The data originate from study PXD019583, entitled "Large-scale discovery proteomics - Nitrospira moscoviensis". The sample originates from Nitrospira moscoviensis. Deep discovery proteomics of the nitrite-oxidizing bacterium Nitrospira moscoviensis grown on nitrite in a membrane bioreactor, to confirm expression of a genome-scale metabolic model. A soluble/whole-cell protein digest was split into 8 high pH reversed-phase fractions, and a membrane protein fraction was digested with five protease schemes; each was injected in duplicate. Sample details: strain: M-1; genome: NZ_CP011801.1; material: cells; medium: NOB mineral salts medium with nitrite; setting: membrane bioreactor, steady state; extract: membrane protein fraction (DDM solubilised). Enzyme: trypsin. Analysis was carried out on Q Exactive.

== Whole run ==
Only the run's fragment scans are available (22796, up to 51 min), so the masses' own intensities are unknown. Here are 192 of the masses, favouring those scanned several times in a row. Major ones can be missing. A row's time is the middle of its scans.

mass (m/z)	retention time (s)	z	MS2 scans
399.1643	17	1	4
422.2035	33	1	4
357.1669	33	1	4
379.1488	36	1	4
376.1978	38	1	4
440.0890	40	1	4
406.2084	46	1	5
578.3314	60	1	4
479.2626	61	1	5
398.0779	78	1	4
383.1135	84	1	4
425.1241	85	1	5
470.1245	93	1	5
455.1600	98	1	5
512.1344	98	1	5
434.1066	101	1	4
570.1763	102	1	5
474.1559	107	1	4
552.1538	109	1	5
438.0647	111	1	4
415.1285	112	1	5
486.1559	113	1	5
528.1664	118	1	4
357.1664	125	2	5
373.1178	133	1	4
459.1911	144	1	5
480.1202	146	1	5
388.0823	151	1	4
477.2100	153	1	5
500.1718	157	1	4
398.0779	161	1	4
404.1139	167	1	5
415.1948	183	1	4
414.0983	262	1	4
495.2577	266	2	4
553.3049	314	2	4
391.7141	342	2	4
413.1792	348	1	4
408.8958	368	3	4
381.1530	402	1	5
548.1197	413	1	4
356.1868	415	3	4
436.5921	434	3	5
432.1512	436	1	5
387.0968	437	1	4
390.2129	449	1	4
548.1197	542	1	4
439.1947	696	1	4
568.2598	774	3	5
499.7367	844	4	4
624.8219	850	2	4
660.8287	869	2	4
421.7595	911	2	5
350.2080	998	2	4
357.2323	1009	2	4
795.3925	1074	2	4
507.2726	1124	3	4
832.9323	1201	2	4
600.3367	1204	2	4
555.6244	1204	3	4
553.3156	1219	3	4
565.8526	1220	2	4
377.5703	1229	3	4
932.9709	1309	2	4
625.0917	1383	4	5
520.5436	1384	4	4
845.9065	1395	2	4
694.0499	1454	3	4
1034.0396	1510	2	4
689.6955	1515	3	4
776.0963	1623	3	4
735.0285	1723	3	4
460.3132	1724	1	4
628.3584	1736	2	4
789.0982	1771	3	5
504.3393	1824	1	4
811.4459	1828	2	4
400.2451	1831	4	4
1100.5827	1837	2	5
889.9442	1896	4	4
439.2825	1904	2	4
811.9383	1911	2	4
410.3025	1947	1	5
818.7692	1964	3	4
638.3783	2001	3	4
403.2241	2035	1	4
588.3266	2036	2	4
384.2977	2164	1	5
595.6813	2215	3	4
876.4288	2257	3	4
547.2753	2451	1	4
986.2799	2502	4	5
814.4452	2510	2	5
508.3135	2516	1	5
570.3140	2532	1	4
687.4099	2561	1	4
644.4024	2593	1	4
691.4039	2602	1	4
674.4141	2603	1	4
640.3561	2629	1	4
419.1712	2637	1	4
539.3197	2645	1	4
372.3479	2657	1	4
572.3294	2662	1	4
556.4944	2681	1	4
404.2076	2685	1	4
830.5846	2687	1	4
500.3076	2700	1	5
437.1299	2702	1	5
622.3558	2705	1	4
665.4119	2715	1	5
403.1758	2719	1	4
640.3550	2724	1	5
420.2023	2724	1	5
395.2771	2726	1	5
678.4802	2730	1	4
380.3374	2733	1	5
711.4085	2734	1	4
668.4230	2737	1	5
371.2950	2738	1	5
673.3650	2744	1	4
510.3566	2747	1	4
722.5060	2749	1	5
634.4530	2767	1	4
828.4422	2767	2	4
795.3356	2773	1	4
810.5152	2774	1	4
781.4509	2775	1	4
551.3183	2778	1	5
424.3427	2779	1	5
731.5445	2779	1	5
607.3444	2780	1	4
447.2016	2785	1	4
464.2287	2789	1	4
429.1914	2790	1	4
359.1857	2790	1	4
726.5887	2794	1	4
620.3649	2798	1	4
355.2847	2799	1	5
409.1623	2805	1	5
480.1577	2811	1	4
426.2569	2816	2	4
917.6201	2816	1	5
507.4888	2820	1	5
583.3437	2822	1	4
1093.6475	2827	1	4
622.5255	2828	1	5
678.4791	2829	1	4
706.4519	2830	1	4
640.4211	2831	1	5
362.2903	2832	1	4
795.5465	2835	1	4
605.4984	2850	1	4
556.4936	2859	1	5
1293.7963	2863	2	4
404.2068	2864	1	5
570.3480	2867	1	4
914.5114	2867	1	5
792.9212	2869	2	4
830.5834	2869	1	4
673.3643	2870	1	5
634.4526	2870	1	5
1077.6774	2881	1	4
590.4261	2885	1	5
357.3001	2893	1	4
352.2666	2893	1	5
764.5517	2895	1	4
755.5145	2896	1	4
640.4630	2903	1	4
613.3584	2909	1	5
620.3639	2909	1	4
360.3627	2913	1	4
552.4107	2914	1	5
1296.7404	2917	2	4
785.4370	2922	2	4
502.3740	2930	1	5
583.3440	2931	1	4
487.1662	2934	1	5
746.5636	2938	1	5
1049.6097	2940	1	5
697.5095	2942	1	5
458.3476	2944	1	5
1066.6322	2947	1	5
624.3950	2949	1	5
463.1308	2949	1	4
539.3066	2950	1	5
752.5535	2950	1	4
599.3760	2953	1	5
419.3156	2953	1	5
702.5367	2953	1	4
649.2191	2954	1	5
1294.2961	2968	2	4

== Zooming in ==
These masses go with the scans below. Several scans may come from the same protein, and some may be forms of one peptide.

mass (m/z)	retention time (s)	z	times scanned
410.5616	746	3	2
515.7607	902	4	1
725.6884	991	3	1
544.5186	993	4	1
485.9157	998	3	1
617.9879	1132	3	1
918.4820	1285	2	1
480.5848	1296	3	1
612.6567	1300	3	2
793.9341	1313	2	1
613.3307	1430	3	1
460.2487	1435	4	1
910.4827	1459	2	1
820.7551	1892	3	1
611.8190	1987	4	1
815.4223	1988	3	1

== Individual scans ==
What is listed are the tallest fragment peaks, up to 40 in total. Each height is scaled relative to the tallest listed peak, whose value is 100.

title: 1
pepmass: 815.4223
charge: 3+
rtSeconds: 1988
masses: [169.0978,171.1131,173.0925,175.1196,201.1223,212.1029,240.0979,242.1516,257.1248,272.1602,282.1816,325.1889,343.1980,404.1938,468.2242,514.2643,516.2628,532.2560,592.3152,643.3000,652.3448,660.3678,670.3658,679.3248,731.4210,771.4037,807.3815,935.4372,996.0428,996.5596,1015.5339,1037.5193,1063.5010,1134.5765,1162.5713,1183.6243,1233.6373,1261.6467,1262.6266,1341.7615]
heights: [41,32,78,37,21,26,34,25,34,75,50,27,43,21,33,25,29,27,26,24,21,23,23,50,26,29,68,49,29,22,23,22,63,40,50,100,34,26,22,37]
Candidate: LRDMYQQQVVPALMKEFGYK
ID confidence: very high, 99%
Alternative assignments: n/a
From: Large ribosomal subunit protein uL5 (rplE, A0A0K2G9J7)
Matched peaks:
1183.62	y10
807.38	b6
1063.50	b8
679.32	b5
282.18	internal PAL
1162.57	b9
935.44	b7
169.10	internal PA
1134.58	a9
257.12	internal QQ
1233.64	a10
468.22	b7^2
516.26	b4
771.40	y6
532.26	b8^2
1261.65	b10
592.32	y10^2
514.26	y4
643.30	y5
1015.53	y8
404.19	b6^2

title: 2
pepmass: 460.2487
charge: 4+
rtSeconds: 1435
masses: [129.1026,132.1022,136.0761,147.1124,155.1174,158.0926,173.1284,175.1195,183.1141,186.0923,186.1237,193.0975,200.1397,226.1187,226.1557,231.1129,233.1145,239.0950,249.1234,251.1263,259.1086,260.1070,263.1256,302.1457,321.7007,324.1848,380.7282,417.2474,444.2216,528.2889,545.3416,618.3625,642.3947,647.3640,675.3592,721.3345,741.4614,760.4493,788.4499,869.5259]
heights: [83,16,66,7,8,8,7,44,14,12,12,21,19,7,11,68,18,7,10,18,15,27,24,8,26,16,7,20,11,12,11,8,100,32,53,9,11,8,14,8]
Candidate: EFGYKNVMQVPKLER
ID confidence: high, 90%
Alternative assignments: n/a
From: Large ribosomal subunit protein uL5 (rplE, A0A0K2G9J7)
Matched peaks:
642.39	y5
136.08	imm(Y)
175.12	y1
321.70	y5^2
417.25	y3
259.11	b2-18
741.46	y6
545.34	y4
249.12	a2
721.33	b6-18
869.53	y7
158.09	y1-17

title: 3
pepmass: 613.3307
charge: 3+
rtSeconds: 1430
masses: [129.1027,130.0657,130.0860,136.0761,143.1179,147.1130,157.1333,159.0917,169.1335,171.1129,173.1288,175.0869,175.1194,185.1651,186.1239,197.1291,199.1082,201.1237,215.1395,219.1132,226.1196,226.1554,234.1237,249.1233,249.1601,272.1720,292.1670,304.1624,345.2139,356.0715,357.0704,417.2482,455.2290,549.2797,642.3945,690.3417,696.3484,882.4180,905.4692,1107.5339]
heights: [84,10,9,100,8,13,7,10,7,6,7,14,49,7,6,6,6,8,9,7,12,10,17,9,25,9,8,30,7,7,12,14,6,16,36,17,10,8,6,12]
The same neutral mass as scan 2, at another charge and at about the same time. Recurring here: that scan's y1, y3 and y5.
Candidate: EFGYKNVMQVPKLER
ID confidence: high, 90%
Alternative assignments: n/a
From: Large ribosomal subunit protein uL5 (rplE, A0A0K2G9J7)
Matched peaks:
136.08	imm(Y)
175.12	y1
642.39	y5
304.16	y2
417.25	y3
249.12	a2

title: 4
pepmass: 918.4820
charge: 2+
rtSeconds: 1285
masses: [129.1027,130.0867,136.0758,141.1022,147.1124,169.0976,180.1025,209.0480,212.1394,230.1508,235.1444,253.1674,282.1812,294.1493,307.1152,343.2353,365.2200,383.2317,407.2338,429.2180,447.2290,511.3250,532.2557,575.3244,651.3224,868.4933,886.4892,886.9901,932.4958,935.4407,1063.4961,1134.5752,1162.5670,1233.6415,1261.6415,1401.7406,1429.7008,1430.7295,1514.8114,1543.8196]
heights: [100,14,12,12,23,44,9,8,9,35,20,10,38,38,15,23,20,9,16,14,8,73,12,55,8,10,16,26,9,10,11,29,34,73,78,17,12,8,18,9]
Compared with scan 1, the neutral mass is about 608.30 Da lighter. Recurring here: that scan's b7, b8, b8^2, b9 and b10. Moved by the same mass: that scan's y8 to 407.23 (y3 here), y10 to 575.32 (y5 here).
Candidate: LRDMYQQQVVPALM(+15.99)K
ID confidence: very high, 99%
Alternative assignments: n/a
From: Large ribosomal subunit protein uL5 (rplE, A0A0K2G9J7)
Matched peaks:
129.10	y1-18
1261.64	b10
511.33	y5-64
1233.64	a10
575.32	y5
294.15	y2
282.18	internal PAL
230.15	y2-64
1162.57	b9
1134.58	a9
343.24	y3-64
147.11	y1
407.23	y3
130.09	y1-17
429.22	internal PALM(+15.99)
136.08	imm(Y)
532.26	b8^2
1063.50	b8
935.44	b7
253.17	b2-17

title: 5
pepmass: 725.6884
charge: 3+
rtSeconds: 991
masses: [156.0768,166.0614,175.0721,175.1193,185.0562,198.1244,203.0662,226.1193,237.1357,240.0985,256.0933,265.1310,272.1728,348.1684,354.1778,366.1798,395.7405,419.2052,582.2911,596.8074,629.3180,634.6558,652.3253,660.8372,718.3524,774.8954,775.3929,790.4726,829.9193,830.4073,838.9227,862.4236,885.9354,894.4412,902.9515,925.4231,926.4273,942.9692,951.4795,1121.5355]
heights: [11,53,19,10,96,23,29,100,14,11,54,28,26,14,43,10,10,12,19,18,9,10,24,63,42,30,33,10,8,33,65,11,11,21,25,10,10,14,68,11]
Candidate: DSAPQQLDQGSEESKFRPR
ID confidence: very high, 99%
Alternative assignments: n/a
From: Large ribosomal subunit protein uL5 (rplE, A0A0K2G9J7)
Matched peaks:
226.12	internal PQ
185.06	b2-18
951.48	y16^2
838.92	y14^2
660.84	y11^2
256.09	b3-18
354.18	internal PQQ
718.35	y12^2
830.41	y14-17^2
775.39	y13^2+i
774.90	y13^2
203.07	b2
272.17	y2
902.95	y15^2
652.33	y11-17^2
198.12	internal PQ-28
894.44	y15-17^2
175.07	a2
582.29	internal PQQLD
596.81	y10^2
942.97	y16-17^2
634.66	y16^3
790.47	y6
395.74	y6^2
175.12	y1
829.92	y14-18^2

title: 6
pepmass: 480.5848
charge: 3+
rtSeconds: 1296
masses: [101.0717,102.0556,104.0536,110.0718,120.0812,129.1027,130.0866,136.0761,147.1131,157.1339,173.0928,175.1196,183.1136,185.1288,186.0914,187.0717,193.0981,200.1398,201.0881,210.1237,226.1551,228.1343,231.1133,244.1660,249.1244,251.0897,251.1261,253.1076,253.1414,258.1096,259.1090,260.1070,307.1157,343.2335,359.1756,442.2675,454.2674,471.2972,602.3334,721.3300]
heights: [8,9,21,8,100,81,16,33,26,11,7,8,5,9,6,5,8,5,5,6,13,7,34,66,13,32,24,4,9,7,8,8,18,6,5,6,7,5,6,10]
Compared with scan 2, the neutral mass is about 398.23 Da lighter. Shifted by that mass: that scan's y4 to 147.11 (y1 here), y5 to 244.17 (y2 here), y6 to 343.23 (y3 here), y7 to 471.30 (y4 here).
Candidate: EFGYKNVMQVPK
ID confidence: high, 90%
Alternative assignments: n/a
From: Large ribosomal subunit protein uL5 (rplE, A0A0K2G9J7)
Matched peaks:
120.08	imm(F)
129.10	y1-18
244.17	y2
136.08	imm(Y)
147.11	y1
104.05	imm(M)
130.09	y1-17
249.12	a2
226.16	y2-18
721.33	b6-18
102.06	a1
101.07	imm(Q)
260.11	internal MQ
259.11	b2-18
454.27	y4-17
228.13	internal QV
343.23	y3
602.33	y5
471.30	y4
200.14	internal QV-28
359.18	internal VMQ

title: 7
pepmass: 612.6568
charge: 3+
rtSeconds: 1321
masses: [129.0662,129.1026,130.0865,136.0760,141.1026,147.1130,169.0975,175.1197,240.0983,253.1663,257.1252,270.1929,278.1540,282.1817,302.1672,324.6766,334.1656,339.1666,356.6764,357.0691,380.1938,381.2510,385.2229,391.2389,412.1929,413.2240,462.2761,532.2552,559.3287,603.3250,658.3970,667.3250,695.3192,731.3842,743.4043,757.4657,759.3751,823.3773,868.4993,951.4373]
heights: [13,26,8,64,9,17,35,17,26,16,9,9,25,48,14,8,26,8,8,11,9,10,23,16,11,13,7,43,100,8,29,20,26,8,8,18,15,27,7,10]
Candidate: LRDM(+15.99)YQQQVVPALMK
ID confidence: very high, 99%
Alternative assignments: n/a
From: Large ribosomal subunit protein uL5 (rplE, A0A0K2G9J7)
Matched peaks:
559.33	y5
136.08	imm(Y)
282.18	internal PAL
532.26	b4
169.10	internal PA
658.40	y6
823.38	b6
695.32	b5
129.10	y1-18
278.15	y2
385.22	b3
667.33	a5
757.47	y7
147.11	y1
391.24	y3
253.17	b2-17
759.38	b6-64
413.22	internal PALM
412.19	b6^2
951.44	b7
381.25	internal VPAL
270.19	b2
257.13	internal QQ
141.10	internal PA-28
130.09	y1-17
868.50	y8-17
462.28	y4

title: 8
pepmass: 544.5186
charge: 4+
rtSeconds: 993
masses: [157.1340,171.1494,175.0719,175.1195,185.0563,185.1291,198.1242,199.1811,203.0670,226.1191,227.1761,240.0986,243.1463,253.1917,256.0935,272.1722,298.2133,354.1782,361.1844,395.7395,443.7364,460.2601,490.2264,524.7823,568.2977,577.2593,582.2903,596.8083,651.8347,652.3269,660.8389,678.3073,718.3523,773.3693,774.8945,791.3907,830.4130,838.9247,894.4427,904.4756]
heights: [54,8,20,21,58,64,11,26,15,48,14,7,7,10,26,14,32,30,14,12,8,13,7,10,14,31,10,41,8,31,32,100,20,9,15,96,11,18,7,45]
Same neutral mass as scan 5, at another charge and at about the same time. Recurring here: that scan's y1, y2, y6^2, y10^2, y11^2, y12^2, y13^2 and y14^2.
Candidate: DSAPQQLDQGSEESKFRPR
ID confidence: very high, 99%
Alternative assignments: n/a
From: Large ribosomal subunit protein uL5 (rplE, A0A0K2G9J7)
Matched peaks:
185.06	b2-18
596.81	y10^2
660.84	y11^2
652.33	y11-17^2
354.18	internal PQQ
256.09	b3-18
175.12	y1
175.07	a2
718.35	y12^2
838.92	y14^2
203.07	b2
774.89	y13^2
568.30	y9^2
272.17	y2
460.26	y7^2
395.74	y6^2
830.41	y14-17^2
524.78	y8^2
582.29	internal PQQLD
651.83	y11-18^2
894.44	y15-17^2

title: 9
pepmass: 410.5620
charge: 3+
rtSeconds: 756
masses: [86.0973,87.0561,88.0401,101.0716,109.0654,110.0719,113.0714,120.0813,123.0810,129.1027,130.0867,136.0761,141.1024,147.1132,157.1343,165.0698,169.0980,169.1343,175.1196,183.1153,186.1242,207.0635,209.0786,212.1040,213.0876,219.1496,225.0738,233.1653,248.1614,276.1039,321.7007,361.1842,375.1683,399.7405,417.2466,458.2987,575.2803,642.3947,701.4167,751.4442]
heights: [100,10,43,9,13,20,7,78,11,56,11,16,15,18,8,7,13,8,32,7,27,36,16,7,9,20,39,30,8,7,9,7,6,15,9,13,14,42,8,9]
Compared with scan 2, the neutral mass is about 608.30 Da lighter. The peaks in common include that scan's y1, y3, y5 and y5^2.
Candidate: NVM(+15.99)QVPKLER
ID confidence: high, 90%
Alternative assignments: n/a
From: Large ribosomal subunit protein uL5 (rplE, A0A0K2G9J7)
Matched peaks:
86.10	imm(L/I)
642.39	y5
175.12	y1
186.12	a2
87.06	a1
101.07	imm(Q)
417.25	y3
321.70	y5^2
375.17	internal VM(+15.99)Q

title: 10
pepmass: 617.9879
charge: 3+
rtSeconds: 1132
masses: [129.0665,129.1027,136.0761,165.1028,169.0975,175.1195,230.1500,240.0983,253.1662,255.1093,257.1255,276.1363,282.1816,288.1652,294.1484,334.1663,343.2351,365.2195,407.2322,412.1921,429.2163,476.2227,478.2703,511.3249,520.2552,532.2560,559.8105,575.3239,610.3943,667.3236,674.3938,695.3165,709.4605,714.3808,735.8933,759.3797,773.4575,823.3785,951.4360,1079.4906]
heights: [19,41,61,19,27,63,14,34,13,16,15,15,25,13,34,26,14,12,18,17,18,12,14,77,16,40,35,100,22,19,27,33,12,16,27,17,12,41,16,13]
Relative to scan 4, this peptide measures about 15.99 Da heavier. The peaks in common include scan 4's y2, y3 and y5. Moved by the same mass: scan 4's b7 to 951.44, b8 to 1079.49.
Candidate: LRDM(+15.99)YQQQVVPALM(+15.99)K
ID confidence: very high, 99%
Alternative assignments: n/a
From: Large ribosomal subunit protein uL5 (rplE, A0A0K2G9J7)
Matched peaks:
575.32	y5
511.32	y5-64
136.08	imm(Y)
823.38	b6
129.10	y1-18
532.26	b4
294.15	y2
695.32	b5
674.39	y6
169.10	internal PA
282.18	internal PAL
610.39	y6-64
667.32	a5
407.23	y3
429.22	internal PALM(+15.99)
412.19	b6^2
759.38	b6-64
951.44	b7
276.14	y2-18
257.13	internal QQ
230.15	y2-64
343.24	y3-64
478.27	y4
288.17	y5^2
253.17	b2-17
1079.49	b8
709.46	y7-64
773.46	y7
476.22	b7^2

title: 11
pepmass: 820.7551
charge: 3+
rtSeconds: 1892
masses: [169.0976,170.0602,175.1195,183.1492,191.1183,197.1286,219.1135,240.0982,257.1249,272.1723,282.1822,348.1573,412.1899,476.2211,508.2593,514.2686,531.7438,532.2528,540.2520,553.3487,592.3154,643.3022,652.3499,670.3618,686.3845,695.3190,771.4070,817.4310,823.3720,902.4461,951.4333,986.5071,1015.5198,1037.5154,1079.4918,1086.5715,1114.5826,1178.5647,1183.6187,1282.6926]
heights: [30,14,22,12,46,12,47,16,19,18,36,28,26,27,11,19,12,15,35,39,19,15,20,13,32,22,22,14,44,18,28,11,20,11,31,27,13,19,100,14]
Relative to scan 1, this peptide measures about 16.00 Da heavier. Shared peaks include that scan's y4, y5, y6, y8, y10 and y10^2. Shifted by that mass, divided by the ion's charge: scan 1's b4 to 532.25, b5 to 695.32, b6 to 823.37, b6^2 to 412.19, b7 to 951.43.
Candidate: LRDM(+15.99)YQQQVVPALMKEFGYK
ID confidence: very high, 99%
Alternative assignments: n/a
From: Large ribosomal subunit protein uL5 (rplE, A0A0K2G9J7)
Matched peaks:
1183.62	y10
823.37	b6
282.18	internal PAL
540.25	b8^2
1079.49	b8
169.10	internal PA
951.43	b7
348.16	b5^2
476.22	b7^2
1086.57	y9
412.19	b6^2
695.32	b5
771.41	y6
1015.52	y8
257.12	internal QQ
514.27	y4
1178.56	b9
592.32	y10^2
902.45	y7
532.25	b4
643.30	y5
1282.69	y11
670.36	internal PALMKE
531.74	b8-17^2
197.13	internal VP
508.26	y8^2

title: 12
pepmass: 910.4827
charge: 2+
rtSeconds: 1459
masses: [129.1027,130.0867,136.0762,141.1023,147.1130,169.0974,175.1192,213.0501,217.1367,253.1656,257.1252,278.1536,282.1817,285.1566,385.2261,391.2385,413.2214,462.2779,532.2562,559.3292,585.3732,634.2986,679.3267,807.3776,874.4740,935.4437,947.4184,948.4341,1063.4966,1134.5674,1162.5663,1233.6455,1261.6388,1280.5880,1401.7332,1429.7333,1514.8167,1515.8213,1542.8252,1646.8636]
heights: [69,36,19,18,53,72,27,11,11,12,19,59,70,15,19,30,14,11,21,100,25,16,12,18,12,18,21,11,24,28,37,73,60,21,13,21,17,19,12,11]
Compared with scan 7, the neutral mass is about 16.00 Da lighter. Recurring here: scan 7's b3, y1, y2, y3, y4 and y5. Shifted by that mass: that scan's b5 to 679.33, b6 to 807.38, b7 to 935.44.
Candidate: LRDMYQQQVVPALMK
ID confidence: very high, 99%
Alternative assignments: n/a
From: Large ribosomal subunit protein uL5 (rplE, A0A0K2G9J7)
Matched peaks:
559.33	y5
1233.65	a10
169.10	internal PA
282.18	internal PAL
129.10	y1-18
1261.64	b10
278.15	y2
147.11	y1
1162.57	b9
130.09	y1-17
391.24	y3
1063.50	b8
532.26	b8^2
1429.73	b12
1515.82	a13+i
257.13	internal QQ
136.08	imm(Y)
385.23	b3
807.38	b6
141.10	internal PA-28
935.44	b7
1514.82	a13
413.22	internal PALM
1401.73	a12
253.17	b2-17
679.33	b5
1542.83	b13
462.28	y4

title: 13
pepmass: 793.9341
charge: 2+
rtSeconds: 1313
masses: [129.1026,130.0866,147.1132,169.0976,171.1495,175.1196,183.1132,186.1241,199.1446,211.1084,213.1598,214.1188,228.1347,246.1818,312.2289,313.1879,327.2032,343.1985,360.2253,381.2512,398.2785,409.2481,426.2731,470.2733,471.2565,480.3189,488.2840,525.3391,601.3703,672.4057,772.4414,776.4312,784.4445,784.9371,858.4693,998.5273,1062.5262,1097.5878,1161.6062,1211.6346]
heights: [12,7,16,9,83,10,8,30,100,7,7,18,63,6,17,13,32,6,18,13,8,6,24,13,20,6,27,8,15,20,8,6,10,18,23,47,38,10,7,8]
Candidate: VVLNVGM(+15.99)GEAIQNVK
ID confidence: very high, 99%
Alternative assignments: n/a
From: Large ribosomal subunit protein uL5 (rplE, A0A0K2G9J7)
Matched peaks:
199.14	b2
171.15	a2
228.13	internal LN
998.53	y10-64
1062.53	y10
327.20	internal VLN
186.12	internal NV-28
488.28	y4
426.27	b4
858.47	y8
672.41	y6
471.26	y4-17
360.23	y3
214.12	internal NV
312.23	b3
147.11	y1
601.37	y5
470.27	y4-18
313.19	internal AIQ
129.10	y1-18
525.34	b5
398.28	a4
1211.63	y12-64
130.09	y1-17
1161.61	y11
213.16	internal VL
246.18	y2
409.25	b4-17
343.20	y3-17

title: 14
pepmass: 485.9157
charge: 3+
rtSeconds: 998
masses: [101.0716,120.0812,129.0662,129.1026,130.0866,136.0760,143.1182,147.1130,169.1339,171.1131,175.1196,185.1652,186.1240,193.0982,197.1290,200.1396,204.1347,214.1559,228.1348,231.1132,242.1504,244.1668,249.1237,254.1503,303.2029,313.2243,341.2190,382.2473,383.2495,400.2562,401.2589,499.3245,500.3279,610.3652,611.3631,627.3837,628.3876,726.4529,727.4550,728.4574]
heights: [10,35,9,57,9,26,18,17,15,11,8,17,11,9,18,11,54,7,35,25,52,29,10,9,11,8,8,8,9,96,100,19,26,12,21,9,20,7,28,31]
Candidate: EFGYKNVM(+15.99)QVPK
ID confidence: low, 60%
Alternative assignments: n/a
From: Large ribosomal subunit protein uL5 (rplE, A0A0K2G9J7), if the peptide is right
Matched peaks:
129.10	y1-18
120.08	imm(F)
244.17	y2
136.08	imm(Y)
147.11	y1
101.07	imm(Q)
249.12	a2
130.09	y1-17

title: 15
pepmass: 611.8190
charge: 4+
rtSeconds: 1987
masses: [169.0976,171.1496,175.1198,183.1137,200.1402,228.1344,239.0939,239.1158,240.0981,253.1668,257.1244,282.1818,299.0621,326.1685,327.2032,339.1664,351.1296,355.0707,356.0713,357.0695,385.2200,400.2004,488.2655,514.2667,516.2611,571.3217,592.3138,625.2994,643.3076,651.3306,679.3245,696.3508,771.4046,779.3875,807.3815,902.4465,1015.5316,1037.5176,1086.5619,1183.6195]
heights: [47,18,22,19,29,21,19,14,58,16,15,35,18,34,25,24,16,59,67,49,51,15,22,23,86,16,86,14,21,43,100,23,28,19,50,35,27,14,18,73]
The same neutral mass as scan 1, in a different charge state and at about the same time. The peaks in common include that scan's b5, b6, y4, y5, y6, y8, y10 and y10^2.
Candidate: LRDMYQQQVVPALMKEFGYK
ID confidence: very high, 99%
Alternative assignments: n/a
From: Large ribosomal subunit protein uL5 (rplE, A0A0K2G9J7)
Matched peaks:
679.32	b5
592.31	y10^2
516.26	b4
1183.62	y10
385.22	b3
807.38	b6
169.10	internal PA
651.33	a5
902.45	y7
282.18	internal PAL
200.14	internal QV-28
771.40	y6
1015.53	y8
327.20	internal QVV
514.27	y4
488.27	a4
228.13	internal QV
643.31	y5
779.39	a6
1086.56	y9
253.17	b2-17
257.12	internal QQ
625.30	y5-18

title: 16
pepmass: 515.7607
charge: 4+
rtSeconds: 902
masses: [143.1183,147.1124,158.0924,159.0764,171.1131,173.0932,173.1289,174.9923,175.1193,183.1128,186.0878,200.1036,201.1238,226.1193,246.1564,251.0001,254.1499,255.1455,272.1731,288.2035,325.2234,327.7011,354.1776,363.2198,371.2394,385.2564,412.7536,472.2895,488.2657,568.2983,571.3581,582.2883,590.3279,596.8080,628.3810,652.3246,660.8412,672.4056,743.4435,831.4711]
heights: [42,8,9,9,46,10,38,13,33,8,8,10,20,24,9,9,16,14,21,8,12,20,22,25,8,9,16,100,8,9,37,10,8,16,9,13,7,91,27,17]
Compared with scan 5, this peptide measures about 115.03 Da lighter. The peaks in common include scan 5's y1, y2, y10^2 and y11^2.
Candidate: SAPQQLDQGSEESKFRPR
ID confidence: high, 90%
Alternative assignments: n/a
From: Large ribosomal subunit protein uL5 (rplE, A0A0K2G9J7)
Matched peaks:
175.12	y1
272.17	y2
596.81	y10^2
255.15	y2-17
652.32	y11-17^2
158.09	y1-17
159.08	b2
568.30	y9^2
660.84	y11^2

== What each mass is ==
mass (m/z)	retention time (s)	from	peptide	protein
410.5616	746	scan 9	NVM(+15.99)QVPKLER	rplE
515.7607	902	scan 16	SAPQQLDQGSEESKFRPR	rplE
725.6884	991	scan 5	DSAPQQLDQGSEESKFRPR	rplE
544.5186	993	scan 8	DSAPQQLDQGSEESKFRPR	rplE
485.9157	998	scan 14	EFGYKNVM(+15.99)QVPK (uncertain)	rplE, if the peptide is right
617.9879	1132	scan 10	LRDM(+15.99)YQQQVVPALM(+15.99)K	rplE
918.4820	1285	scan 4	LRDMYQQQVVPALM(+15.99)K	rplE
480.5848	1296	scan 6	EFGYKNVMQVPK	rplE
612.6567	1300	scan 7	LRDM(+15.99)YQQQVVPALMK	rplE
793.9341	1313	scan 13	VVLNVGM(+15.99)GEAIQNVK	rplE
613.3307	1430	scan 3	EFGYKNVMQVPKLER	rplE
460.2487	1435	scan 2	EFGYKNVMQVPKLER	rplE
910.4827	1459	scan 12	LRDMYQQQVVPALMK	rplE
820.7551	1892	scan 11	LRDM(+15.99)YQQQVVPALMKEFGYK	rplE
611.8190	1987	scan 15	LRDMYQQQVVPALMKEFGYK	rplE
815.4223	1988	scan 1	LRDMYQQQVVPALMKEFGYK	rplE

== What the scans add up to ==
- Scans 1, 2, 3, 4, 5, 6, 7, 8, 9, 10, 11, 12, 13, 15 and 16: 8 peptides of Large ribosomal subunit protein uL5 (rplE, A0A0K2G9J7). These scans cover residues 21-84 of its 215 residues. Scan 14 may belong here too.